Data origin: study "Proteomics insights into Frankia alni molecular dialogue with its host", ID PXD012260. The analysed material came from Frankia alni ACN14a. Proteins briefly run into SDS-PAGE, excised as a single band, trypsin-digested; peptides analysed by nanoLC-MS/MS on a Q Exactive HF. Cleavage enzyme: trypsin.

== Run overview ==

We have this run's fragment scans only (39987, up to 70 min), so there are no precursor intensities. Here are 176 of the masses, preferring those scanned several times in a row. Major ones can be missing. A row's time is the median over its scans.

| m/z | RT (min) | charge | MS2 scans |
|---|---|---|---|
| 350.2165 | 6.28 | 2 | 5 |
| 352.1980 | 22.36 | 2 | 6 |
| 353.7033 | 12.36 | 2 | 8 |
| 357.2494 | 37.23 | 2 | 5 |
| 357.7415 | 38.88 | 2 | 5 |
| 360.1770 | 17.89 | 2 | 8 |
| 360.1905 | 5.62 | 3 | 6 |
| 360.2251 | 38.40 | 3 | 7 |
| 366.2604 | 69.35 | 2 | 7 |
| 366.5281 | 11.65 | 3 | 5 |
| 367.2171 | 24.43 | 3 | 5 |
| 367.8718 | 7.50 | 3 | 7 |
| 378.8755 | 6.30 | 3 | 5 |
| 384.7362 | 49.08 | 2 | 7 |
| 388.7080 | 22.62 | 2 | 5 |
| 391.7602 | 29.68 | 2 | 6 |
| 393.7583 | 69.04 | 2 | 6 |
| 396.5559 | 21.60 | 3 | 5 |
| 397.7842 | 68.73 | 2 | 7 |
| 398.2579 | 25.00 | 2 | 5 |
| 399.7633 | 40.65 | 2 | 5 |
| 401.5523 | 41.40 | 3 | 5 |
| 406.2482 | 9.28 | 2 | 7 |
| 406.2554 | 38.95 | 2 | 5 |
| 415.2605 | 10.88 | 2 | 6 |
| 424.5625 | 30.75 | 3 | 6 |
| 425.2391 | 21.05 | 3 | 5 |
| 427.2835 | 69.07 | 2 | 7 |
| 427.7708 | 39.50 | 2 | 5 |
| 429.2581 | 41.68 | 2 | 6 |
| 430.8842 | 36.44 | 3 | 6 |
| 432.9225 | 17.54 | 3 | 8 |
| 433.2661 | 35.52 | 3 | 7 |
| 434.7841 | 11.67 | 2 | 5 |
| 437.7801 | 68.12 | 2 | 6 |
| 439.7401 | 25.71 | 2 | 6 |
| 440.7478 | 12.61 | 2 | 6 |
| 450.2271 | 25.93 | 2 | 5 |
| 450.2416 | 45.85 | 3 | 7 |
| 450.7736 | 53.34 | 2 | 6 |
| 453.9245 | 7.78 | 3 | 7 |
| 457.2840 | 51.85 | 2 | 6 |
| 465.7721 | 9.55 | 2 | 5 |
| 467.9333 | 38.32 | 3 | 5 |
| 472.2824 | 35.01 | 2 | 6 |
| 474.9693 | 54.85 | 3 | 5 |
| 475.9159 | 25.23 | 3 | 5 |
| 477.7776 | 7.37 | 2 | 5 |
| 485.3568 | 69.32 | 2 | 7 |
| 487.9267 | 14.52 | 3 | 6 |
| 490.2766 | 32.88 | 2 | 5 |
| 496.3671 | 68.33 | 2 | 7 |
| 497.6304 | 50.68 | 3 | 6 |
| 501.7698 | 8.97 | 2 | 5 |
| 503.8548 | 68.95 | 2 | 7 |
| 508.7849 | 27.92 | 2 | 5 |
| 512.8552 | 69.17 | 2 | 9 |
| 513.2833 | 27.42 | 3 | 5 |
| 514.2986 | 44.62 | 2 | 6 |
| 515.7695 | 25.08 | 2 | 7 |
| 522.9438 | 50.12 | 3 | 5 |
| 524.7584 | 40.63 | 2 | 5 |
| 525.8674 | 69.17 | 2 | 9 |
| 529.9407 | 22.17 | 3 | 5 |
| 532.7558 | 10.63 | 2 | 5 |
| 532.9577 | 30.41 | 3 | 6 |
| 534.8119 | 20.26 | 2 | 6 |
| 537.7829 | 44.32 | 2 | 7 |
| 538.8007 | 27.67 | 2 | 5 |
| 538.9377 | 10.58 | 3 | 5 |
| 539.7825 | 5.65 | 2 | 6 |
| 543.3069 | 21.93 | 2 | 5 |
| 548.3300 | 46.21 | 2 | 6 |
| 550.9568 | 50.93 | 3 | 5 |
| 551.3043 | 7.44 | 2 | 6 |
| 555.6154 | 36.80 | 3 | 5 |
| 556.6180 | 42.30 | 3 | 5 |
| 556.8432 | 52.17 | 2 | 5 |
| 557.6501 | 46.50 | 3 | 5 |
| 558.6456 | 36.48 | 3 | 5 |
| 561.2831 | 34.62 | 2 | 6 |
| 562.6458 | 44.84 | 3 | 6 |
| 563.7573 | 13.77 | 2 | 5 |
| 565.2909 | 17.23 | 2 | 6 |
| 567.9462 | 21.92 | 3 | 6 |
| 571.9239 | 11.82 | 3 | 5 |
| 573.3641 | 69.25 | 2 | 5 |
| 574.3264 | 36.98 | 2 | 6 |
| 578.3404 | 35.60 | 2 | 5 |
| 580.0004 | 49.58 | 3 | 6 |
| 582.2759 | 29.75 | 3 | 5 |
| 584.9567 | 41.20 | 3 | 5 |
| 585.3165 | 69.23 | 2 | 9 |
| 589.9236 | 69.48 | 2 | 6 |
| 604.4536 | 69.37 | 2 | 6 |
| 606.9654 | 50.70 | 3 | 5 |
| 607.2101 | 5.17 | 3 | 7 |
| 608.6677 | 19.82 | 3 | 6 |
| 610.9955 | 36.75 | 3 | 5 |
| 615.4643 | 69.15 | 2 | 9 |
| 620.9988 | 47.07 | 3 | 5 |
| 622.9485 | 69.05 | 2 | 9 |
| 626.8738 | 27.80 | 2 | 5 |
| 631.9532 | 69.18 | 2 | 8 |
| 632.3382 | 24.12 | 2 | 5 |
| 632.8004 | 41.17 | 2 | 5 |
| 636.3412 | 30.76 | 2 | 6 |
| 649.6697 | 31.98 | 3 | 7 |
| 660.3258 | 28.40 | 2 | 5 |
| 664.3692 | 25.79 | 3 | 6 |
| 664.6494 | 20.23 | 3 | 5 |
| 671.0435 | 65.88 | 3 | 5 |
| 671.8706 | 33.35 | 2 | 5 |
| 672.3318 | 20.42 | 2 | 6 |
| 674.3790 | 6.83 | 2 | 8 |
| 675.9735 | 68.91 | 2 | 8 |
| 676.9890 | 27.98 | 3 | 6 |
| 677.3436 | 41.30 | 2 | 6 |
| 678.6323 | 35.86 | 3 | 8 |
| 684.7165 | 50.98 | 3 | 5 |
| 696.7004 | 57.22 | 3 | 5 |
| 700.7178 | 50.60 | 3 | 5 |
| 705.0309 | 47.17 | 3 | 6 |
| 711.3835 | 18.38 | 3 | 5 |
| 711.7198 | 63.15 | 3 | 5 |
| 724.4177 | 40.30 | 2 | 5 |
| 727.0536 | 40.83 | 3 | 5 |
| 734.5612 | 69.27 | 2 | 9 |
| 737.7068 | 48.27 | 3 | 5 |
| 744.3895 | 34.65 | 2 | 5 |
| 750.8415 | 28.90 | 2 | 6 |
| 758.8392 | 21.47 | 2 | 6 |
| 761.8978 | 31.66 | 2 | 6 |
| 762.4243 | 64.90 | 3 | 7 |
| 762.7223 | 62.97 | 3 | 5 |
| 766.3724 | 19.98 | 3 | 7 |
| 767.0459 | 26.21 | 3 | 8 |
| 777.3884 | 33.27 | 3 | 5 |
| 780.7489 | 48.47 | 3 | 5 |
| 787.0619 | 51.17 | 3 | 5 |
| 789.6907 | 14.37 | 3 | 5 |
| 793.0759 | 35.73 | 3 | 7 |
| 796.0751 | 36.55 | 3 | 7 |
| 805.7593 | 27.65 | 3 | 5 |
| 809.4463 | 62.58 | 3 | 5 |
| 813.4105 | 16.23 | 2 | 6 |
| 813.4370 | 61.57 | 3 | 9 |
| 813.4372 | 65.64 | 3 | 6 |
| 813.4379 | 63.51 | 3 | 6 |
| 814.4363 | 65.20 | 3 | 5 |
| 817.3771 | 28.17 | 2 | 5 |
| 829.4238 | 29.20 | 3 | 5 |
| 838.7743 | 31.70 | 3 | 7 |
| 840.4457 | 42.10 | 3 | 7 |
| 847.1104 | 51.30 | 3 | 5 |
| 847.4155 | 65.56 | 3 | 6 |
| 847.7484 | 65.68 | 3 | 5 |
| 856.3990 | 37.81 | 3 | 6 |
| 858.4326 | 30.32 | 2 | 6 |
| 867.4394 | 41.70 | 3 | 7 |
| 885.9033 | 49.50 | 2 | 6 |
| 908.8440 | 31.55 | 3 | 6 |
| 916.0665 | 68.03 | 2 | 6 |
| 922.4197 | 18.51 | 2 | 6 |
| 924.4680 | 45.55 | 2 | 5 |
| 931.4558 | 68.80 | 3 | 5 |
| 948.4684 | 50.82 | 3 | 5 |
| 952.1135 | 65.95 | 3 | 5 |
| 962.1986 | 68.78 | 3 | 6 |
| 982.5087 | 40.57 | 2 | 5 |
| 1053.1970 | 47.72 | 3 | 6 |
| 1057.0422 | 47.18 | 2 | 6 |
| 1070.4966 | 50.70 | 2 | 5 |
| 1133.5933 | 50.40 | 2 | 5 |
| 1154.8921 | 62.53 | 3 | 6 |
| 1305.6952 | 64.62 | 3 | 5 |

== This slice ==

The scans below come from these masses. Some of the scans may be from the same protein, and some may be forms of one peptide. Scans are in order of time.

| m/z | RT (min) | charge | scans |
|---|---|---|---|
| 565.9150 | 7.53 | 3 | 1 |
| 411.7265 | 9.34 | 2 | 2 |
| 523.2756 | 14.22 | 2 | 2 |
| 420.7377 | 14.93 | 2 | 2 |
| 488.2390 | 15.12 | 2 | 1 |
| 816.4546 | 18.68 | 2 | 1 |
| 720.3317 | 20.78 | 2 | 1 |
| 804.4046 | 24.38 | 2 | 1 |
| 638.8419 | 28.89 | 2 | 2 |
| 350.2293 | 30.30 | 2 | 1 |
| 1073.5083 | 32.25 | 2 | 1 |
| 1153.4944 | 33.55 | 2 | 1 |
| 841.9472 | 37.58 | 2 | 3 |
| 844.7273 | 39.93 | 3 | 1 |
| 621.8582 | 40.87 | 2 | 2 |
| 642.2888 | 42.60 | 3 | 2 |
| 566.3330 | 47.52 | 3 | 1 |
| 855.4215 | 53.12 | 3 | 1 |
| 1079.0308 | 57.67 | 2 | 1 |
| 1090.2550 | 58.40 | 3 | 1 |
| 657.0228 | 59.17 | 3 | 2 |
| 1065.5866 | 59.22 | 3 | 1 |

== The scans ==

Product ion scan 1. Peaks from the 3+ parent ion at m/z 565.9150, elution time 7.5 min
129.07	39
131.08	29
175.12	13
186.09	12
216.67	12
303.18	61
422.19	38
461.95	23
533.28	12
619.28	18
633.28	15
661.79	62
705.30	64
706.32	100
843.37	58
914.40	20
Top hit: AGGTSGSTYAHSGGSDGAR
Confidence: 99%
Other candidates: none close
Peak annotations:
129.07	39	b2
131.08	29	?
175.12	13	y1
186.09	12	b3
216.67	12	?
303.18	61	y3
422.19	38	y9++
461.95	23	?
533.28	12	?
619.28	18	b8
633.28	15	y13++
661.79	62	y14++
705.30	64	y15++
706.32	100	y8
843.37	58	y9
914.40	20	y10

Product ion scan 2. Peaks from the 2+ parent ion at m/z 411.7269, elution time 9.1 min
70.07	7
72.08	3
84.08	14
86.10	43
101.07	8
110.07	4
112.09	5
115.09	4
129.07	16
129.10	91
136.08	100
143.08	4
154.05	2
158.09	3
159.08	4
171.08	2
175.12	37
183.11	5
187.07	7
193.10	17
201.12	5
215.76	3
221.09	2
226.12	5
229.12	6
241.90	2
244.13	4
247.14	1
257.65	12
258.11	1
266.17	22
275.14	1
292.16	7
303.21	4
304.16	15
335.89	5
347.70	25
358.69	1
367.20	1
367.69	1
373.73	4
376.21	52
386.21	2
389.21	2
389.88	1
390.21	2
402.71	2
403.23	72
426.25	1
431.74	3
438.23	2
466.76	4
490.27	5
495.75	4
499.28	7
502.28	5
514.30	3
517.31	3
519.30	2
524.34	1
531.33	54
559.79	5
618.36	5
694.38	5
Top hit: AGYKVER
Confidence: 99%
Other candidates: none close
Peak annotations:
70.07	7	?
72.08	3	Imm-V
84.08	14	Imm-K-NH3
86.10	43	?
101.07	8	a2
110.07	4	?
112.09	5	Imm-R-NH3
115.09	4	?
129.07	16	b2
129.10	91	?
136.08	100	Imm-Y
143.08	4	?
154.05	2	?
158.09	3	y1-NH3
159.08	4	?
171.08	2	?
175.12	37	y1
183.11	5	?
187.07	7	?
193.10	17	internal-GY-CO
201.12	5	internal-VE-CO
215.76	3	?
221.09	2	internal-GY
226.12	5	?
229.12	6	internal-VE
241.90	2	?
244.13	4	?
247.14	1	?
257.65	12	y4-NH3++
258.11	1	?
266.17	22	y4++
275.14	1	?
292.16	7	internal-YK
303.21	4	?
304.16	15	y2
335.89	5	?
347.70	25	y5++
358.69	1	?
367.20	1	y6-H2O++
367.69	1	y6-NH3++
373.73	4	?
376.21	52	y6++
386.21	2	y3-NH3
389.21	2	?
389.88	1	?
390.21	2	?
402.71	2	?
403.23	72	y3
426.25	1	?
431.74	3	?
438.23	2	?
466.76	4	?
490.27	5	?
495.75	4	?
499.28	7	?
502.28	5	?
514.30	3	y4-NH3
517.31	3	?
519.30	2	b5
524.34	1	?
531.33	54	y4
559.79	5	?
618.36	5	?
694.38	5	y5

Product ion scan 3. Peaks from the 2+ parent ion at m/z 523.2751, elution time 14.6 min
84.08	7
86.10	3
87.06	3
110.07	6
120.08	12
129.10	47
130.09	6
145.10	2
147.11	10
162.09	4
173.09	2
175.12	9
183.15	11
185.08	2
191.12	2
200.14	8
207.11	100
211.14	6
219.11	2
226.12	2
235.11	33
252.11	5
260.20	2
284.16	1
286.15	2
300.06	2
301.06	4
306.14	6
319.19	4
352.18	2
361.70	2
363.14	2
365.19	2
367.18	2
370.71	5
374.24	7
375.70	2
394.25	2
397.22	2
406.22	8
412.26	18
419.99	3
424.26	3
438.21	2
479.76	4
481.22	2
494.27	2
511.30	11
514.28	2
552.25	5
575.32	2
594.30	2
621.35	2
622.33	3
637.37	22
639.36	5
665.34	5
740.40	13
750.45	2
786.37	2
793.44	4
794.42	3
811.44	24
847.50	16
Top hit: SFATQHNLK
Confidence: 99%
Other candidates: none close
Peak annotations:
84.08	7	Imm-K-NH3
86.10	3	Imm-L/I
87.06	3	Imm-N
110.07	6	Imm-H
120.08	12	Imm-F
129.10	47	y1-H2O
130.09	6	y1-NH3
145.10	2	internal-AT-CO
147.11	10	y1
162.09	4	?
173.09	2	internal-AT
175.12	9	?
183.15	11	?
185.08	2	?
191.12	2	internal-FA-CO
200.14	8	?
207.11	100	a2
211.14	6	?
219.11	2	internal-FA
226.12	2	?
235.11	33	b2
252.11	5	internal-HN
260.20	2	y2
284.16	1	?
286.15	2	?
300.06	2	?
301.06	4	?
306.14	6	b3
319.19	4	?
352.18	2	?
361.70	2	y6-H2O++
363.14	2	?
365.19	2	internal-HNL
367.18	2	?
370.71	5	y6++
374.24	7	y3
375.70	2	?
394.25	2	?
397.22	2	y7-H2O++
406.22	8	y7++
412.26	18	?
419.99	3	?
424.26	3	?
438.21	2	?
479.76	4	y8++
481.22	2	internal-TQHN
494.27	2	y4-NH3
511.30	11	y4
514.28	2	?
552.25	5	?
575.32	2	?
594.30	2	?
621.35	2	?
622.33	3	y5-NH3
637.37	22	?
639.36	5	y5
665.34	5	?
740.40	13	y6
750.45	2	?
786.37	2	?
793.44	4	y7-H2O
794.42	3	?
811.44	24	y7
847.50	16	?
Looks chimeric with: AKPLPQPPAK [z=2] - b2 200.14; y4 412.26; y6 637.37; y7 750.45; y8 847.50

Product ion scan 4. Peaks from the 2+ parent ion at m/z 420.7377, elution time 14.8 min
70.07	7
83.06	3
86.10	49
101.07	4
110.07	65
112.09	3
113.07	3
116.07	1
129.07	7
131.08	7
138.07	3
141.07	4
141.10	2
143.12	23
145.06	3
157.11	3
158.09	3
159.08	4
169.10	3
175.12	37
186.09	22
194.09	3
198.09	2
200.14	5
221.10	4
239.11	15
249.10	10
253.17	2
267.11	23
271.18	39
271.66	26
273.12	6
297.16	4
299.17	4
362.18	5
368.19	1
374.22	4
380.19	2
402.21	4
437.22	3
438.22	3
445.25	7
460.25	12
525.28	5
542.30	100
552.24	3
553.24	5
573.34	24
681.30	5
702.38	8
Top hit: AGGIPAQAR
Confidence: 99%
Other candidates: none close
Peak annotations:
70.07	7	Imm-P
83.06	3	?
86.10	49	Imm-L/I
101.07	4	a2
110.07	65	?
112.09	3	Imm-R-NH3
113.07	3	?
116.07	1	?
129.07	7	b2
131.08	7	?
138.07	3	?
141.07	4	?
141.10	2	internal-PA-CO
143.12	23	?
145.06	3	?
157.11	3	y1-H2O
158.09	3	a3
159.08	4	?
169.10	3	internal-PA
175.12	37	y1
186.09	22	b3
194.09	3	?
198.09	2	?
200.14	5	?
221.10	4	?
239.11	15	?
249.10	10	?
253.17	2	?
267.11	23	?
271.18	39	a4
271.66	26	y5++
273.12	6	?
297.16	4	internal-PAQ
299.17	4	b4
362.18	5	?
368.19	1	internal-PAQA
374.22	4	y3
380.19	2	?
402.21	4	?
437.22	3	?
438.22	3	?
445.25	7	y4
460.25	12	?
525.28	5	y5-NH3
542.30	100	y5
552.24	3	?
553.24	5	?
573.34	24	?
681.30	5	?
702.38	8	?
Looks chimeric with: HEIGIDR [z=2] - b2 267.11; b3 380.19; b4 437.22; y4 460.25; y5 573.34; y6 702.38

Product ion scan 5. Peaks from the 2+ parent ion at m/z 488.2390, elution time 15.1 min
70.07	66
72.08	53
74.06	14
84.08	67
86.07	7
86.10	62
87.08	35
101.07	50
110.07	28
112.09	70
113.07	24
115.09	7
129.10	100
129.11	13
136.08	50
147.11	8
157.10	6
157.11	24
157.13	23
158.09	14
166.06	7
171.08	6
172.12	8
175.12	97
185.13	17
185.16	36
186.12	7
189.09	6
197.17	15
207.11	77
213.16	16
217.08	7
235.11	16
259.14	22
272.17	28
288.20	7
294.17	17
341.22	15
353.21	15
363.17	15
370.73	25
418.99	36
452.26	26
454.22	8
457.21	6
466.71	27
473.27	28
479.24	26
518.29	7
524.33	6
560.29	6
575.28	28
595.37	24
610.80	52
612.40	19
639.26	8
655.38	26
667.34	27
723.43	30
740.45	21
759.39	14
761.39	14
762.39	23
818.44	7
Top hit: none found

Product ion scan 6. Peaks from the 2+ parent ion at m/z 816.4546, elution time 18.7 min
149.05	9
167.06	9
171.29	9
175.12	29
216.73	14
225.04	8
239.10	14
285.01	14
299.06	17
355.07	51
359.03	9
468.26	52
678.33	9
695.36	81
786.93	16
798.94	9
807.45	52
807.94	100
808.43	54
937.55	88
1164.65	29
Top hit: RPVDLKIDQPHSAR
Confidence: 60%
Other candidates: something else (confidence 40%)
Peak annotations:
149.05	9	?
167.06	9	?
171.29	9	?
175.12	29	y1
216.73	14	?
225.04	8	?
239.10	14	?
285.01	14	?
299.06	17	?
355.07	51	?
359.03	9	?
468.26	52	b4
678.33	9	y6-NH3
695.36	81	y6
786.93	16	?
798.94	9	?
807.45	52	p-H2O++
807.94	100	p-NH3++
808.43	54	?
937.55	88	b8
1164.65	29	y10

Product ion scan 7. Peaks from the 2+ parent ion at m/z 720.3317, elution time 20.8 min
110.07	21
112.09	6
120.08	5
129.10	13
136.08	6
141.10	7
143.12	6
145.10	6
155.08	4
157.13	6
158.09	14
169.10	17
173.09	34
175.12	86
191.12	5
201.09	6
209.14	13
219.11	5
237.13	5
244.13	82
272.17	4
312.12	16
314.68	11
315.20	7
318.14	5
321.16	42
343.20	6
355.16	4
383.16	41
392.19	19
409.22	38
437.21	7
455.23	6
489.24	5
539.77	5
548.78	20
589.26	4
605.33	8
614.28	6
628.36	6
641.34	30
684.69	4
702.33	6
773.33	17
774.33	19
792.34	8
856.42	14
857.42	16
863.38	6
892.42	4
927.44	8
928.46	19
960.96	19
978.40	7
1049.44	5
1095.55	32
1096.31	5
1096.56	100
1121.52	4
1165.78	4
Top hit: no reliable match

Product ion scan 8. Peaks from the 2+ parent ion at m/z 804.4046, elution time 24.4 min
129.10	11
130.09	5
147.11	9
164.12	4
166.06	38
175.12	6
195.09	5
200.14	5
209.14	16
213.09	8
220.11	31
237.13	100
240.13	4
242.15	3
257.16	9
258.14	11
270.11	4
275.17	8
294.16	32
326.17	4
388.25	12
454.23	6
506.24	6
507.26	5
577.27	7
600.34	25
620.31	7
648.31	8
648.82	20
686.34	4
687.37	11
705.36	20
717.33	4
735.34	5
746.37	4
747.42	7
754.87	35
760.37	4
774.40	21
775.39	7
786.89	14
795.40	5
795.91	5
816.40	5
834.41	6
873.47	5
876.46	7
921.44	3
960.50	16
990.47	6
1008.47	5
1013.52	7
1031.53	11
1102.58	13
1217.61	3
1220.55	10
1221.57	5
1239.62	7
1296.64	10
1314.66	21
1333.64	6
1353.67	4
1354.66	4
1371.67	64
Top hit: VHGPDAASVSSPDLQK
Confidence: 99%
Other candidates: none close
Peak annotations:
129.10	11	y1-H2O
130.09	5	y1-NH3
147.11	9	y1
164.12	4	?
166.06	38	?
175.12	6	?
195.09	5	internal-HG
200.14	5	?
209.14	16	a2
213.09	8	internal-PD
220.11	31	?
237.13	100	b2
240.13	4	?
242.15	3	internal-LQ
257.16	9	y2-H2O
258.14	11	y2-NH3
270.11	4	internal-GPD
275.17	8	y2
294.16	32	b3
326.17	4	internal-PDL
388.25	12	y3
454.23	6	internal-PDLQ
506.24	6	b5
507.26	5	?
577.27	7	b6
600.34	25	y5
620.31	7	a7
648.31	8	b7
648.82	20	y13-H2O++
686.34	4	y14++
687.37	11	y6
705.36	20	?
717.33	4	b8-H2O
735.34	5	b8
746.37	4	y15-NH3++
747.42	7	?
754.87	35	y15++
760.37	4	?
774.40	21	y7
775.39	7	?
786.89	14	?
795.40	5	p-H2O++
795.91	5	?
816.40	5	b9-H2O
834.41	6	b9
873.47	5	y8
876.46	7	?
921.44	3	b10
960.50	16	y9
990.47	6	b11-H2O
1008.47	5	b11
1013.52	7	y10-H2O
1031.53	11	y10
1102.58	13	y11
1217.61	3	y12
1220.55	10	b13
1221.57	5	?
1239.62	7	?
1296.64	10	y13-H2O
1314.66	21	y13
1333.64	6	b14
1353.67	4	y14-H2O
1354.66	4	y14-NH3
1371.67	64	y14

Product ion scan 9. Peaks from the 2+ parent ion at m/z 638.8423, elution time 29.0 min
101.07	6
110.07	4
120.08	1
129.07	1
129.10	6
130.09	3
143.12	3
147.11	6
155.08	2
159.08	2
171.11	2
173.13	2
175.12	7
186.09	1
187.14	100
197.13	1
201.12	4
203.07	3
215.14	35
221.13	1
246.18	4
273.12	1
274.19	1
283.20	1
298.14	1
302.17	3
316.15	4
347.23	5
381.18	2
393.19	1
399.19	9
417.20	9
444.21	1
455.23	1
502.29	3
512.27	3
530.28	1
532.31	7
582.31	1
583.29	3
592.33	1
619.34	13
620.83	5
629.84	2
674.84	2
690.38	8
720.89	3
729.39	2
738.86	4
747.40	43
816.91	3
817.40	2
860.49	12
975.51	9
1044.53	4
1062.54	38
Top hit: TLSDLGASGQTVK
Confidence: 99%
Other candidates: none close
Peak annotations:
101.07	6	Imm-Q
110.07	4	?
120.08	1	?
129.07	1	internal-GA
129.10	6	y1-H2O
130.09	3	y1-NH3
143.12	3	internal-LG-CO
147.11	6	y1
155.08	2	?
159.08	2	internal-AS
171.11	2	internal-LG
173.13	2	internal-LS-CO
175.12	7	?
186.09	1	internal-GQ
187.14	100	a2
197.13	1	b2-H2O
201.12	4	internal-LS
203.07	3	internal-SD
215.14	35	b2
221.13	1	?
246.18	4	y2
273.12	1	internal-SGQ
274.19	1	?
283.20	1	?
298.14	1	internal-LSD-H2O
302.17	3	b3
316.15	4	internal-LSD
347.23	5	y3
381.18	2	?
393.19	1	?
399.19	9	b4-H2O
417.20	9	b4
444.21	1	?
455.23	1	?
502.29	3	a5
512.27	3	b5-H2O
530.28	1	b5
532.31	7	y5
582.31	1	?
583.29	3	?
592.33	1	?
619.34	13	y6
620.83	5	?
629.84	2	p-H2O++
674.84	2	?
690.38	8	y7
720.89	3	?
729.39	2	y8-H2O
738.86	4	?
747.40	43	y8
816.91	3	?
817.40	2	?
860.49	12	y9
975.51	9	y10
1044.53	4	y11-H2O
1062.54	38	y11

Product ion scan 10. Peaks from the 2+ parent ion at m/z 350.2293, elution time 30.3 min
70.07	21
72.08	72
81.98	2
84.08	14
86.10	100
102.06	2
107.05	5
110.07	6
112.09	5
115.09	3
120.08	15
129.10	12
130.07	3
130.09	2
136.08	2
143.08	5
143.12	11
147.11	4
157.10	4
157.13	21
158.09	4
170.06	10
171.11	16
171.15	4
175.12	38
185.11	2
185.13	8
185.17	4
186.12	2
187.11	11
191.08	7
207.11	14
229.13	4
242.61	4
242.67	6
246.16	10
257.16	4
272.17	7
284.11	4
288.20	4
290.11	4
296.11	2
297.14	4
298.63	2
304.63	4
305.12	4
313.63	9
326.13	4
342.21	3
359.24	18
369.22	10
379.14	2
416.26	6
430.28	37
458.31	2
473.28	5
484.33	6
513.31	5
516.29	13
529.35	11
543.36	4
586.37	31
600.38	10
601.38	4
Top hit: LGVALAR
Confidence: 80%
Other candidates: IGVALAR (confidence 15%)
The sequence fits with Ile and with Leu.
Peak annotations (top candidate):
70.07	21	?
72.08	72	Imm-V
81.98	2	?
84.08	14	?
86.10	100	Imm-L/I
102.06	2	?
107.05	5	?
110.07	6	?
112.09	5	Imm-R-NH3
115.09	3	?
120.08	15	?
129.10	12	internal-GV-CO
130.07	3	?
130.09	2	?
136.08	2	?
143.08	5	?
143.12	11	a2
147.11	4	?
157.10	4	internal-GV
157.13	21	internal-AL-CO
158.09	4	y1-NH3
170.06	10	?
171.11	16	b2
171.15	4	?
175.12	38	y1
185.11	2	?
185.13	8	internal-AL
185.17	4	?
186.12	2	?
187.11	11	?
191.08	7	?
207.11	14	?
229.13	4	y2-NH3
242.61	4	?
242.67	6	?
246.16	10	y2
257.16	4	?
272.17	7	?
284.11	4	?
288.20	4	?
290.11	4	?
296.11	2	?
297.14	4	?
298.63	2	?
304.63	4	?
305.12	4	?
313.63	9	?
326.13	4	?
342.21	3	y3-NH3
359.24	18	y3
369.22	10	?
379.14	2	?
416.26	6	?
430.28	37	y4
458.31	2	?
473.28	5	?
484.33	6	?
513.31	5	?
516.29	13	?
529.35	11	y5
543.36	4	?
586.37	31	y6
600.38	10	?
601.38	4	?

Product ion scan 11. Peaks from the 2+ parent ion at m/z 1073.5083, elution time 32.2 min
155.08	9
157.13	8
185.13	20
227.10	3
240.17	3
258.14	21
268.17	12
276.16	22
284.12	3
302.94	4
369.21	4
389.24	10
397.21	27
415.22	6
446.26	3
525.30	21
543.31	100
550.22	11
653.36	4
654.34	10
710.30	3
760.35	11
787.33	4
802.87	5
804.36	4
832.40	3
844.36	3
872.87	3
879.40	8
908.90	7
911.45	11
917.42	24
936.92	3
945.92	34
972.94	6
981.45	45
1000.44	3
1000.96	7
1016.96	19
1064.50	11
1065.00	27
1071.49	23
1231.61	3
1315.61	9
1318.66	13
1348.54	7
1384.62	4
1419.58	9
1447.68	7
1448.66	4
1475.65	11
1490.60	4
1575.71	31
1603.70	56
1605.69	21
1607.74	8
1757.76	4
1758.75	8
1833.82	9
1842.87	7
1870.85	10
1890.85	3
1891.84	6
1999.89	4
Top hit: IAAGPEC(+57.02)ESRPFC(+57.02)QPGLEK
Confidence: 99%
Other candidates: none close
Peak annotations:
155.08	9	internal-GP
157.13	8	a2
185.13	20	b2
227.10	3	internal-PE
240.17	3	?
258.14	21	y2-H2O
268.17	12	internal-PGL
276.16	22	y2
284.12	3	internal-GPE
302.94	4	?
369.21	4	?
389.24	10	y3
397.21	27	internal-PGLE
415.22	6	?
446.26	3	y4
525.30	21	y5-H2O
543.31	100	y5
550.22	11	?
653.36	4	y6-H2O
654.34	10	y6-NH3
710.30	3	?
760.35	11	?
787.33	4	?
802.87	5	?
804.36	4	y13++
832.40	3	?
844.36	3	?
872.87	3	?
879.40	8	b16++
908.90	7	y15-NH3++
911.45	11	?
917.42	24	y15++
936.92	3	y16-H2O++
945.92	34	y16++
972.94	6	y17-NH3++
981.45	45	y17++
1000.44	3	b18++
1000.96	7	?
1016.96	19	y18++
1064.50	11	p-H2O++
1065.00	27	p-NH3++
1071.49	23	b10
1231.61	3	y10
1315.61	9	b12
1318.66	13	y11
1348.54	7	?
1384.62	4	?
1419.58	9	?
1447.68	7	y12
1448.66	4	?
1475.65	11	b13
1490.60	4	?
1575.71	31	a14
1603.70	56	b14
1605.69	21	?
1607.74	8	y13
1757.76	4	b16
1758.75	8	b16 13C
1833.82	9	y15
1842.87	7	a17
1870.85	10	b17
1890.85	3	y16
1891.84	6	y16 13C
1999.89	4	b18

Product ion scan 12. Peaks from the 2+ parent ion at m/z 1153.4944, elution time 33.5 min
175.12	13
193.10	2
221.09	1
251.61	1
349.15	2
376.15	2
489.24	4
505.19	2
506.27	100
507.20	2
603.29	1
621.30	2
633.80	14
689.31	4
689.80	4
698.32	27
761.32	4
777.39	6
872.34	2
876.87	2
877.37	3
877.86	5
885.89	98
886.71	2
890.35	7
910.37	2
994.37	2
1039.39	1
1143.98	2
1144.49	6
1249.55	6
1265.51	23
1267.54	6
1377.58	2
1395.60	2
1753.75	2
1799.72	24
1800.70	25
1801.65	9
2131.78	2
Top hit: unknown

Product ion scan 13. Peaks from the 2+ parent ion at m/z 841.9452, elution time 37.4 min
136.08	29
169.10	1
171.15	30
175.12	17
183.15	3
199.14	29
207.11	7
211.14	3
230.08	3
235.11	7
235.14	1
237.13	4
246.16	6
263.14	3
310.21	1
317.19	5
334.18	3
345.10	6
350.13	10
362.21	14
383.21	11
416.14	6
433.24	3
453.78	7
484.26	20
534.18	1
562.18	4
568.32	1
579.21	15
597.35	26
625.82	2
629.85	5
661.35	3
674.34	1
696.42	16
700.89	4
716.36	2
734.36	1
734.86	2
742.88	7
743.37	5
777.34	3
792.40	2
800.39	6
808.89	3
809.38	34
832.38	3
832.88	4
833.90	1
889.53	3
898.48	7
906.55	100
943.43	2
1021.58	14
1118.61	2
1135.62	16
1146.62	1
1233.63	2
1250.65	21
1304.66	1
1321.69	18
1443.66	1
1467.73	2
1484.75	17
Top hit: VVYADNDPIVLTHAR
Confidence: 99%
Other candidates: none close
Peak annotations:
136.08	29	Imm-Y
169.10	1	?
171.15	30	a2
175.12	17	y1
183.15	3	internal-PI-CO
199.14	29	b2
207.11	7	internal-YA-CO
211.14	3	internal-PI
230.08	3	internal-DN
235.11	7	internal-YA
235.14	1	internal-VY-CO
237.13	4	?
246.16	6	y2
263.14	3	internal-VY
310.21	1	internal-PIV
317.19	5	?
334.18	3	internal-VYA
345.10	6	internal-DND
350.13	10	internal-YAD
362.21	14	b3
383.21	11	y3
416.14	6	internal-ADND
433.24	3	b4
453.78	7	y8++
484.26	20	y4
534.18	1	?
562.18	4	?
568.32	1	y10++
579.21	15	?
597.35	26	y5
625.82	2	y11++
629.85	5	?
661.35	3	y12++
674.34	1	?
696.42	16	y6
700.89	4	?
716.36	2	?
734.36	1	y13-NH3++
734.86	2	?
742.88	7	y13++
743.37	5	?
777.34	3	b7
792.40	2	?
800.39	6	?
808.89	3	?
809.38	34	?
832.38	3	?
832.88	4	?
833.90	1	?
889.53	3	y8-NH3
898.48	7	?
906.55	100	y8
943.43	2	?
1021.58	14	y9
1118.61	2	?
1135.62	16	y10
1146.62	1	?
1233.63	2	y11-NH3
1250.65	21	y11
1304.66	1	y12-NH3
1321.69	18	y12
1443.66	1	?
1467.73	2	y13-NH3
1484.75	17	y13

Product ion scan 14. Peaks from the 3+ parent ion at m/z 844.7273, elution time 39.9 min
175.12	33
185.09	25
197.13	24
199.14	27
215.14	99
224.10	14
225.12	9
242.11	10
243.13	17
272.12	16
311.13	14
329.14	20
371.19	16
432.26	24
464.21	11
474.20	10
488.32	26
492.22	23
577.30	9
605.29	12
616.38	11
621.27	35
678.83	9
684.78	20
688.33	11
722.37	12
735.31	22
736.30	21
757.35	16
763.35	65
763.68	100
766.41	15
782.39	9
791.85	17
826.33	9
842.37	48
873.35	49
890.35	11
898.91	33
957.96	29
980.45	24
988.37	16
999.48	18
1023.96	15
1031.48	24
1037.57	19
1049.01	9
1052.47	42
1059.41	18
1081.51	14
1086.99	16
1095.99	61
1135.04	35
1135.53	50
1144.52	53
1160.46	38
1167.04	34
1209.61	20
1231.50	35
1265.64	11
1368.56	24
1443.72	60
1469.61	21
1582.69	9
Top hit: ELPSGSYLTLTHATADHDEGMER as its M+2 isotope
Confidence: 99%
Other candidates: none close
Peak annotations:
175.12	33	y1
185.09	25	internal-PS
197.13	24	?
199.14	27	?
215.14	99	a2
224.10	14	internal-PSG-H2O
225.12	9	b2-H2O
242.11	10	internal-PSG
243.13	17	b2
272.12	16	?
311.13	14	y5++
329.14	20	internal-PSGS
371.19	16	?
432.26	24	?
464.21	11	?
474.20	10	?
488.32	26	?
492.22	23	y4
577.30	9	?
605.29	12	internal-PSGSYL
616.38	11	?
621.27	35	y5
678.83	9	?
684.78	20	y12++
688.33	11	?
722.37	12	?
735.31	22	y13++
736.30	21	y6
757.35	16	?
763.35	65	y21+++
763.68	100	y21+++ 13C
766.41	15	?
782.39	9	?
791.85	17	y14++
826.33	9	?
842.37	48	y15++
873.35	49	y7
890.35	11	?
898.91	33	y16++
957.96	29	?
980.45	24	y17++
988.37	16	y8
999.48	18	?
1023.96	15	y18++
1031.48	24	?
1037.57	19	?
1049.01	9	?
1052.47	42	y19++
1059.41	18	y9
1081.51	14	?
1086.99	16	y20-H2O++
1095.99	61	y20++
1135.04	35	?
1135.53	50	?
1144.52	53	y21++
1160.46	38	y10
1167.04	34	?
1209.61	20	?
1231.50	35	y11
1265.64	11	?
1368.56	24	y12
1443.72	60	?
1469.61	21	y13
1582.69	9	y14

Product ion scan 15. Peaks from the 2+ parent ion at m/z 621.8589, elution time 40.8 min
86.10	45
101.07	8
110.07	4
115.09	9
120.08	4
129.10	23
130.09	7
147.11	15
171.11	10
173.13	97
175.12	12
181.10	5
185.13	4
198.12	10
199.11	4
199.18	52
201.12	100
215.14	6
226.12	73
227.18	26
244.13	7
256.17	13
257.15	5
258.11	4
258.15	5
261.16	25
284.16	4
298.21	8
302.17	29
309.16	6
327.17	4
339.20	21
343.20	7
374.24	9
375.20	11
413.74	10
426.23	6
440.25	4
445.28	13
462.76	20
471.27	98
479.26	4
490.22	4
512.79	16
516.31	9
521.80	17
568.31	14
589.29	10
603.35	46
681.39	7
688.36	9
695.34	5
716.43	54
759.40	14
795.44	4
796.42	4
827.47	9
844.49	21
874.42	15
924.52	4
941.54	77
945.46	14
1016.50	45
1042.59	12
Top hit: SLTPQISAALNK
Confidence: 99%
Other candidates: none close
Peak annotations:
86.10	45	Imm-L/I
101.07	8	Imm-Q
110.07	4	?
115.09	9	?
120.08	4	?
129.10	23	y1-H2O
130.09	7	y1-NH3
147.11	15	y1
171.11	10	internal-TP-CO
173.13	97	a2
175.12	12	?
181.10	5	internal-TP-H2O
185.13	4	internal-AL
198.12	10	internal-PQ-CO
199.11	4	internal-TP
199.18	52	?
201.12	100	b2
215.14	6	internal-LT
226.12	73	internal-PQ
227.18	26	?
244.13	7	y2-NH3
256.17	13	internal-AAL
257.15	5	?
258.11	4	?
258.15	5	?
261.16	25	y2
284.16	4	b3-H2O
298.21	8	?
302.17	29	b3
309.16	6	internal-TPQ-H2O
327.17	4	internal-TPQ
339.20	21	internal-PQI
343.20	7	internal-ISAA
374.24	9	y3
375.20	11	?
413.74	10	y8-H2O++
426.23	6	internal-PQIS
440.25	4	internal-LTPQ
445.28	13	y4
462.76	20	y9-NH3++
471.27	98	y9++
479.26	4	?
490.22	4	?
512.79	16	y10-H2O++
516.31	9	y5
521.80	17	y10++
568.31	14	internal-PQISAA
589.29	10	?
603.35	46	y6
681.39	7	?
688.36	9	?
695.34	5	?
716.43	54	y7
759.40	14	?
795.44	4	?
796.42	4	?
827.47	9	y8-NH3
844.49	21	y8
874.42	15	?
924.52	4	y9-NH3
941.54	77	y9
945.46	14	?
1016.50	45	?
1042.59	12	y10

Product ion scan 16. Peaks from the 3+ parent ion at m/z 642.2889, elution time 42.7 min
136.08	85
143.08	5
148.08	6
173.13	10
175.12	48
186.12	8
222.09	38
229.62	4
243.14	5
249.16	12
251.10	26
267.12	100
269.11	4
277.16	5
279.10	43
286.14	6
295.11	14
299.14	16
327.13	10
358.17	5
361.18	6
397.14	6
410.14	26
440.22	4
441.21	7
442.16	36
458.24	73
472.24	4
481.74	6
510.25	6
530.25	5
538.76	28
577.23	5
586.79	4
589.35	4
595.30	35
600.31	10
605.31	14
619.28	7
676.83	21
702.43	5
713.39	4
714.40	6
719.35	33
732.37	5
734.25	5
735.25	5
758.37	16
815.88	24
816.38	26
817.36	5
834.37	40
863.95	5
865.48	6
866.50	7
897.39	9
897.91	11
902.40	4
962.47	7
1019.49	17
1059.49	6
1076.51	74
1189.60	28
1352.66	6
Top hit: MYDYYLGGKDNFPADR
Confidence: 99%
Other candidates: none close
Peak annotations:
136.08	85	Imm-Y
143.08	5	?
148.08	6	?
173.13	10	?
175.12	48	y1
186.12	8	internal-GK
222.09	38	?
229.62	4	y4++
243.14	5	internal-GGK
249.16	12	internal-YL-CO
251.10	26	internal-YD-CO
267.12	100	a2
269.11	4	?
277.16	5	internal-YL
279.10	43	internal-YD
286.14	6	?
295.11	14	b2
299.14	16	internal-YY-CO
327.13	10	internal-YY
358.17	5	internal-KDN
361.18	6	y3
397.14	6	?
410.14	26	b3
440.22	4	y4-H2O
441.21	7	y4-NH3
442.16	36	internal-YDY
458.24	73	y4
472.24	4	?
481.74	6	y8++
510.25	6	y9++
530.25	5	y10-NH3++
538.76	28	y10++
577.23	5	?
586.79	4	y11-NH3++
589.35	4	?
595.30	35	y11++
600.31	10	?
605.31	14	y5
619.28	7	?
676.83	21	y12++
702.43	5	?
713.39	4	?
714.40	6	?
719.35	33	y6
732.37	5	?
734.25	5	?
735.25	5	?
758.37	16	y13++
815.88	24	y14++
816.38	26	y14++ 13C
817.36	5	?
834.37	40	y7
863.95	5	?
865.48	6	?
866.50	7	?
897.39	9	?
897.91	11	?
902.40	4	?
962.47	7	y8
1019.49	17	y9
1059.49	6	y10-NH3
1076.51	74	y10
1189.60	28	y11
1352.66	6	y12

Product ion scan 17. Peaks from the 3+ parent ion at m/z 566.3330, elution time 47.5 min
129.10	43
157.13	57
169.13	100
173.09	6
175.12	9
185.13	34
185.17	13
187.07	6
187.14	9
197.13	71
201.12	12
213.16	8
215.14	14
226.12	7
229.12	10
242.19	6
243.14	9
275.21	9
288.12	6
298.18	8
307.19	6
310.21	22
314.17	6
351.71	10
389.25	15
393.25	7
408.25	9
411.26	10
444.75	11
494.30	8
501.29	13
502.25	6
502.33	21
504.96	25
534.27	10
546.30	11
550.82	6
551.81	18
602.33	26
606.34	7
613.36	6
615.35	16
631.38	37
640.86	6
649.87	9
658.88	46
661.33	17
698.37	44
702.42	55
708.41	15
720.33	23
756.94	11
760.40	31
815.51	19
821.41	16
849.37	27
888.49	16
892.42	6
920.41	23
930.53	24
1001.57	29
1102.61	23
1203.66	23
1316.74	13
Top hit: LAPVLTTADLAELNKK
Confidence: 99%
Other candidates: none close
Peak annotations:
129.10	43	y1-H2O
157.13	57	a2
169.13	100	internal-PV-CO
173.09	6	internal-TA
175.12	9	?
185.13	34	b2
185.17	13	internal-VL-CO
187.07	6	internal-AD
187.14	9	internal-LT-CO
197.13	71	internal-PV
201.12	12	internal-DL-CO
213.16	8	internal-VL
215.14	14	internal-LT
226.12	7	?
229.12	10	internal-DL
242.19	6	?
243.14	9	internal-EL
275.21	9	y2
288.12	6	internal-TAD
298.18	8	?
307.19	6	y5-H2O++
310.21	22	internal-PVL
314.17	6	internal-LAE
351.71	10	y6++
389.25	15	y3
393.25	7	?
408.25	9	y7++
411.26	10	internal-PVLT
444.75	11	?
494.30	8	?
501.29	13	y9++
502.25	6	?
502.33	21	y4
504.96	25	y14+++
534.27	10	?
546.30	11	?
550.82	6	?
551.81	18	y10++
602.33	26	y11++
606.34	7	?
613.36	6	y5-H2O
615.35	16	?
631.38	37	y5
640.86	6	?
649.87	9	y12-H2O++
658.88	46	y12++
661.33	17	?
698.37	44	?
702.42	55	y6
708.41	15	y13++
720.33	23	?
756.94	11	y14++
760.40	31	?
815.51	19	y7
821.41	16	?
849.37	27	?
888.49	16	?
892.42	6	?
920.41	23	?
930.53	24	y8
1001.57	29	y9
1102.61	23	y10
1203.66	23	y11
1316.74	13	y12

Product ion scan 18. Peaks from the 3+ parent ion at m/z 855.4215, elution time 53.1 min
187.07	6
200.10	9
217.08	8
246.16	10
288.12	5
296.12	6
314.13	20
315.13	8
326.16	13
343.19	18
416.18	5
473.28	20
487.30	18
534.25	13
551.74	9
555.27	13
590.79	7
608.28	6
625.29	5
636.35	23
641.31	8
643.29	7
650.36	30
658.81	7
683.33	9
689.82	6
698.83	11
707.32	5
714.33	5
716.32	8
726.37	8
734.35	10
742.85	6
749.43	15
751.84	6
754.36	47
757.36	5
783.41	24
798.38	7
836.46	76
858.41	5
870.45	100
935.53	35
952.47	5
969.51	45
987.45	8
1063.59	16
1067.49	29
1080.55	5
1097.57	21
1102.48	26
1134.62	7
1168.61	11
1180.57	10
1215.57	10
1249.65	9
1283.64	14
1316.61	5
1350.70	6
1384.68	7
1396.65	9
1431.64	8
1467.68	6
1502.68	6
Top hit: WRPDGAAPTDLTDAQVSFYGAVAR
Confidence: 99%
Other candidates: none close
Peak annotations:
187.07	6	internal-DA
200.10	9	internal-AQ
217.08	8	internal-TD
246.16	10	y2
288.12	5	internal-TDA
296.12	6	internal-PTD-H2O
314.13	20	internal-PTD
315.13	8	internal-DAQ
326.16	13	b2-NH3
343.19	18	b2
416.18	5	internal-TDAQ
473.28	20	y5
487.30	18	?
534.25	13	b10++
551.74	9	?
555.27	13	b4
590.79	7	b11++
608.28	6	?
625.29	5	?
636.35	23	y6
641.31	8	b12++
643.29	7	internal-PTDLTD
650.36	30	?
658.81	7	?
683.33	9	b6
689.82	6	b13-H2O++
698.83	11	b13++
707.32	5	?
714.33	5	?
716.32	8	?
726.37	8	a7
734.35	10	b14++
742.85	6	?
749.43	15	?
751.84	6	?
754.36	47	b7
757.36	5	?
783.41	24	y7
798.38	7	b15++
836.46	76	?
858.41	5	?
870.45	100	y8
935.53	35	?
952.47	5	b9
969.51	45	y9
987.45	8	?
1063.59	16	?
1067.49	29	b10
1080.55	5	y10-NH3
1097.57	21	y10
1102.48	26	?
1134.62	7	?
1168.61	11	y11
1180.57	10	b11
1215.57	10	?
1249.65	9	?
1283.64	14	y12
1316.61	5	?
1350.70	6	?
1384.68	7	y13
1396.65	9	b13
1431.64	8	?
1467.68	6	b14
1502.68	6	?

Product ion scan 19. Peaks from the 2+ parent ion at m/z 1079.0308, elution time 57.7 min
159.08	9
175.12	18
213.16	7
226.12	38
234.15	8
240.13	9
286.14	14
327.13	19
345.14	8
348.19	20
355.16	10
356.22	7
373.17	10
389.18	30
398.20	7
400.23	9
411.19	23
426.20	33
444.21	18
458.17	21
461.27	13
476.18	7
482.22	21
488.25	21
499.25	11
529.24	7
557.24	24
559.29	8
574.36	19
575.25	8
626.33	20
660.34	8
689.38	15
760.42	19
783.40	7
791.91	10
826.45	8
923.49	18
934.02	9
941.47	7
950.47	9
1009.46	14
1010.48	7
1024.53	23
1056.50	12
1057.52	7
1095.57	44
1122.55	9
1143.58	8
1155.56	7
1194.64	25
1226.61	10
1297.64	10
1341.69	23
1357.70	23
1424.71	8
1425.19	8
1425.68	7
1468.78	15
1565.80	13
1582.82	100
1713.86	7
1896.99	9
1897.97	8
Top hit: GTVDAMPQYVATYADLLNSK
Confidence: 99%
Other candidates: none close
Peak annotations:
159.08	9	b2
175.12	18	?
213.16	7	?
226.12	38	internal-PQ
234.15	8	y2
240.13	9	b3-H2O
286.14	14	internal-VDA
327.13	19	?
345.14	8	?
348.19	20	y3
355.16	10	b4-H2O
356.22	7	?
373.17	10	b4
389.18	30	internal-PQY
398.20	7	?
400.23	9	?
411.19	23	?
426.20	33	b5-H2O
444.21	18	b5
458.17	21	?
461.27	13	y4
476.18	7	?
482.22	21	?
488.25	21	internal-PQYV
499.25	11	?
529.24	7	?
557.24	24	b6-H2O
559.29	8	internal-PQYVA
574.36	19	y5
575.25	8	b6
626.33	20	?
660.34	8	internal-PQYVAT
689.38	15	y6
760.42	19	y7
783.40	7	y14-NH3++
791.91	10	y14++
826.45	8	?
923.49	18	y8
934.02	9	?
941.47	7	?
950.47	9	y17++
1009.46	14	?
1010.48	7	?
1024.53	23	y9
1056.50	12	?
1057.52	7	?
1095.57	44	y10
1122.55	9	?
1143.58	8	?
1155.56	7	?
1194.64	25	y11
1226.61	10	?
1297.64	10	?
1341.69	23	?
1357.70	23	y12
1424.71	8	?
1425.19	8	?
1425.68	7	?
1468.78	15	?
1565.80	13	y14-NH3
1582.82	100	y14
1713.86	7	y15
1896.99	9	?
1897.97	8	?

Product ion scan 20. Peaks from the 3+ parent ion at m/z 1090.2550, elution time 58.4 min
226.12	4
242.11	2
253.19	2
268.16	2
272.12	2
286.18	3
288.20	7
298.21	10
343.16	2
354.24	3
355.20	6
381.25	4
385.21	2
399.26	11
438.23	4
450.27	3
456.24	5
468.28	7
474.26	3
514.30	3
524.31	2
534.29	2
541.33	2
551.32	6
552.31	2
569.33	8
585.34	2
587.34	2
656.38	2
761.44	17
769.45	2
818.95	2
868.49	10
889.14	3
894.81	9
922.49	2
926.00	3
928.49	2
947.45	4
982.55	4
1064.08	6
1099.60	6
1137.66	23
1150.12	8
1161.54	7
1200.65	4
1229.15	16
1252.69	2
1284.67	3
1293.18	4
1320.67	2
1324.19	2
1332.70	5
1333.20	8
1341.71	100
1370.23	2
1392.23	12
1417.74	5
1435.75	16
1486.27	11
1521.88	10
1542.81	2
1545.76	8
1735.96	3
Top hit: ALLTSTPQGTTAYLDVDLRDPASILAAPELR
Confidence: 99%
Other candidates: none close
Peak annotations:
226.12	4	internal-PQ
242.11	2	?
253.19	2	?
268.16	2	?
272.12	2	?
286.18	3	?
288.20	7	y2
298.21	10	b3
343.16	2	?
354.24	3	?
355.20	6	?
381.25	4	b4-H2O
385.21	2	?
399.26	11	b4
438.23	4	?
450.27	3	?
456.24	5	?
468.28	7	b5-H2O
474.26	3	?
514.30	3	y4
524.31	2	?
534.29	2	?
541.33	2	?
551.32	6	?
552.31	2	?
569.33	8	?
585.34	2	y5
587.34	2	b6
656.38	2	y6
761.44	17	y14++
769.45	2	y7
818.95	2	y15++
868.49	10	y16++
889.14	3	?
894.81	9	?
922.49	2	?
926.00	3	y17++
928.49	2	?
947.45	4	?
982.55	4	y18++
1064.08	6	y19++
1099.60	6	y20++
1137.66	23	y11
1150.12	8	y21++
1161.54	7	?
1200.65	4	y22++
1229.15	16	y23++
1252.69	2	y12
1284.67	3	y24-NH3++
1293.18	4	y24++
1320.67	2	?
1324.19	2	?
1332.70	5	y25-H2O++
1333.20	8	y25-NH3++
1341.71	100	y25++
1370.23	2	?
1392.23	12	y26++
1417.74	5	b28-H2O++
1435.75	16	y27++
1486.27	11	y28++
1521.88	10	y14
1542.81	2	y29++
1545.76	8	?
1735.96	3	y16

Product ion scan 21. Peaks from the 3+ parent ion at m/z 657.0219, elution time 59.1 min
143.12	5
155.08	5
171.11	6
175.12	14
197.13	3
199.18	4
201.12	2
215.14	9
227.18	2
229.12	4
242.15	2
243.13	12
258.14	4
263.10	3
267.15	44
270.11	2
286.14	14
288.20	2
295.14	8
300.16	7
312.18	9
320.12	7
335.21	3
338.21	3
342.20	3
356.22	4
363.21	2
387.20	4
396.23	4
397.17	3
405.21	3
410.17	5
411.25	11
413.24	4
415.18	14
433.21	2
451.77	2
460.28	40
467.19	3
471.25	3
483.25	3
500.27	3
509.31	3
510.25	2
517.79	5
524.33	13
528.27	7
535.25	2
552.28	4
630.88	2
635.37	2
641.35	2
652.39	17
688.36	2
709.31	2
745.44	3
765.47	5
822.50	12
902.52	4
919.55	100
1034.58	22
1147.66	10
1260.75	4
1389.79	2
Top hit: FFDGLELLDPGLQIVHR
Confidence: 99%
Other candidates: none close
Peak annotations:
143.12	5	internal-GL-CO
155.08	5	internal-PG
171.11	6	internal-GL
175.12	14	y1
197.13	3	?
199.18	4	internal-LL-CO
201.12	2	internal-LD-CO
215.14	9	internal-LE-CO
227.18	2	internal-LL
229.12	4	internal-LD
242.15	2	internal-LQ
243.13	12	internal-LE
258.14	4	?
263.10	3	internal-FD
267.15	44	a2
270.11	2	internal-DPG
286.14	14	internal-DGL
288.20	2	?
295.14	8	b2
300.16	7	internal-GLE
312.18	9	y2
320.12	7	internal-FDG
335.21	3	?
338.21	3	internal-LEL-H2O
342.20	3	internal-LLD
356.22	4	internal-LEL
363.21	2	?
387.20	4	?
396.23	4	internal-PGLQ
397.17	3	?
405.21	3	?
410.17	5	b3
411.25	11	y3
413.24	4	internal-GLEL
415.18	14	internal-DGLE
433.21	2	internal-FDGL
451.77	2	y8-NH3++
460.28	40	y8++
467.19	3	b4
471.25	3	internal-ELLD
483.25	3	?
500.27	3	?
509.31	3	internal-PGLQI
510.25	2	?
517.79	5	y9++
524.33	13	y4
528.27	7	?
535.25	2	?
552.28	4	?
630.88	2	y11++
635.37	2	y5-NH3
641.35	2	?
652.39	17	y5
688.36	2	?
709.31	2	?
745.44	3	?
765.47	5	y6
822.50	12	y7
902.52	4	y8-NH3
919.55	100	y8
1034.58	22	y9
1147.66	10	y10
1260.75	4	y11
1389.79	2	y12

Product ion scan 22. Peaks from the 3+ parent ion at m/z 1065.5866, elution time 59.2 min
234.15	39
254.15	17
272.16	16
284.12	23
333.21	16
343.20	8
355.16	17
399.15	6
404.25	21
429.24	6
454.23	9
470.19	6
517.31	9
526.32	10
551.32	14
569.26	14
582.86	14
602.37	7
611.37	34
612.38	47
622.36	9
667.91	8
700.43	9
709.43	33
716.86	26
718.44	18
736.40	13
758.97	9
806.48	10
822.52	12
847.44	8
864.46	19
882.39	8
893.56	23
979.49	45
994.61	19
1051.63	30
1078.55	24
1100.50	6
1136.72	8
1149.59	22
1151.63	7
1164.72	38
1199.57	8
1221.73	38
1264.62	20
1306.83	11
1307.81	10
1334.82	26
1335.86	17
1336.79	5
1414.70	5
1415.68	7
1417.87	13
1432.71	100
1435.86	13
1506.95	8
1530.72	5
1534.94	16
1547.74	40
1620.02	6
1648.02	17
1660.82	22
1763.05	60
Top hit: SLAALRPLATGLGLTVLDPADAVDQNAFAVSK
Confidence: 99%
Other candidates: none close
Peak annotations:
234.15	39	y2
254.15	17	b3-H2O
272.16	16	b3
284.12	23	internal-DPA
333.21	16	y3
343.20	8	b4
355.16	17	internal-PADA
399.15	6	internal-DPAD
404.25	21	y4
429.24	6	internal-TVLD
454.23	9	internal-PADAV
470.19	6	?
517.31	9	b11-H2O++
526.32	10	b11++
551.32	14	y5
569.26	14	internal-PADAVD
582.86	14	b12++
602.37	7	b13-H2O++
611.37	34	b13++
612.38	47	b6
622.36	9	y6
667.91	8	b14++
700.43	9	?
709.43	33	b7
716.86	26	y14++
718.44	18	b15++
736.40	13	y7
758.97	9	b16-H2O++
806.48	10	?
822.52	12	b8
847.44	8	y8-NH3
864.46	19	y8
882.39	8	?
893.56	23	b9
979.49	45	y9
994.61	19	b10
1051.63	30	b11
1078.55	24	y10
1100.50	6	?
1136.72	8	a12
1149.59	22	y11
1151.63	7	?
1164.72	38	b12
1199.57	8	?
1221.73	38	b13
1264.62	20	y12
1306.83	11	a14
1307.81	10	?
1334.82	26	b14
1335.86	17	?
1336.79	5	?
1414.70	5	y14-H2O
1415.68	7	y14-NH3
1417.87	13	b15-H2O
1432.71	100	y14
1435.86	13	b15
1506.95	8	a16
1530.72	5	y15-NH3
1534.94	16	b16
1547.74	40	y15
1620.02	6	a17
1648.02	17	b17
1660.82	22	y16
1763.05	60	b18

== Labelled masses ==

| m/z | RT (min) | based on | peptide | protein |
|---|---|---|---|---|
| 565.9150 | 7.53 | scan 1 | AGGTSGSTYAHSGGSDGAR | Thiolase (Q0RKB0) |
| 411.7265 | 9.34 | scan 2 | AGYKVER | Amino acid ABC transporter amino acid-binding protein (Q0RB36) |
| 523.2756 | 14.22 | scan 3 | SFATQHNLK | Amino acid ABC transporter amino acid-binding protein (Q0RB36) |
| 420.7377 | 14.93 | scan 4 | AGGIPAQAR | Methyltransferase (Q0RLF7) |
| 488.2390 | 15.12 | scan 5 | unassigned | - |
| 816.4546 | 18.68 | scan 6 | RPVDLKIDQPHSAR (uncertain) | Methyltransferase (Q0RLF7), if the peptide is right |
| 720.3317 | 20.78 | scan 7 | unassigned | - |
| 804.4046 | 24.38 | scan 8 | VHGPDAASVSSPDLQK | Amino acid ABC transporter amino acid-binding protein (Q0RB36) |
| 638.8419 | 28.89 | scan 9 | TLSDLGASGQTVK | Amino acid ABC transporter amino acid-binding protein (Q0RB36) |
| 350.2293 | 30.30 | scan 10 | LGVALAR (I or L uncertain) | Thiolase (Q0RKB0) |
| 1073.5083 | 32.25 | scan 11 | IAAGPEC(+57.02)ESRPFC(+57.02)QPGLEK | Amino acid ABC transporter amino acid-binding protein (Q0RB36) |
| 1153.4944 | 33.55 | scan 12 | unassigned | - |
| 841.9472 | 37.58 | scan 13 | VVYADNDPIVLTHAR | Methyltransferase (Q0RLF7) |
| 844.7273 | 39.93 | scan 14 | ELPSGSYLTLTHATADHDEGMER as its M+2 isotope | Methyltransferase (Q0RLF7) |
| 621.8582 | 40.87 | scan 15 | SLTPQISAALNK | Amino acid ABC transporter amino acid-binding protein (Q0RB36) |
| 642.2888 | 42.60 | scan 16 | MYDYYLGGKDNFPADR | Methyltransferase (Q0RLF7) |
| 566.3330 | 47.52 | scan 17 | LAPVLTTADLAELNKK | Amino acid ABC transporter amino acid-binding protein (Q0RB36) |
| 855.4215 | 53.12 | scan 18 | WRPDGAAPTDLTDAQVSFYGAVAR | Methyltransferase (Q0RLF7) |
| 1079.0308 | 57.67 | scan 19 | GTVDAMPQYVATYADLLNSK | Amino acid ABC transporter amino acid-binding protein (Q0RB36) |
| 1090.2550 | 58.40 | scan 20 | ALLTSTPQGTTAYLDVDLRDPASILAAPELR | Methyltransferase (Q0RLF7) |
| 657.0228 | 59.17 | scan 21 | FFDGLELLDPGLQIVHR | Methyltransferase (Q0RLF7) |
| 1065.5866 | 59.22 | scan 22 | SLAALRPLATGLGLTVLDPADAVDQNAFAVSK | Amino acid ABC transporter amino acid-binding protein (Q0RB36) |

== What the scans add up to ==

- Scans 1 and 10: 2 peptides of Thiolase (FRAAL3404, Q0RKB0). These scans cover residues 40-46 and 96-114 of its 365 residues.
- Scans 2, 3, 8, 9, 11, 15, 17, 19 and 22: 9 peptides of Amino acid ABC transporter amino acid-binding protein (FRAAL6729, Q0RB36). These scans cover residues 66-72, 88-196 and 264-291 of its 314 residues.
- Scans 4, 13, 14, 16, 18, 20 and 21: 7 peptides of Methyltransferase (FRAAL3003, Q0RLF7). These scans cover residues 42-57, 123-168, 204-226, 233-241 and 249-289 of its 291 residues. Scan 6 may belong here too.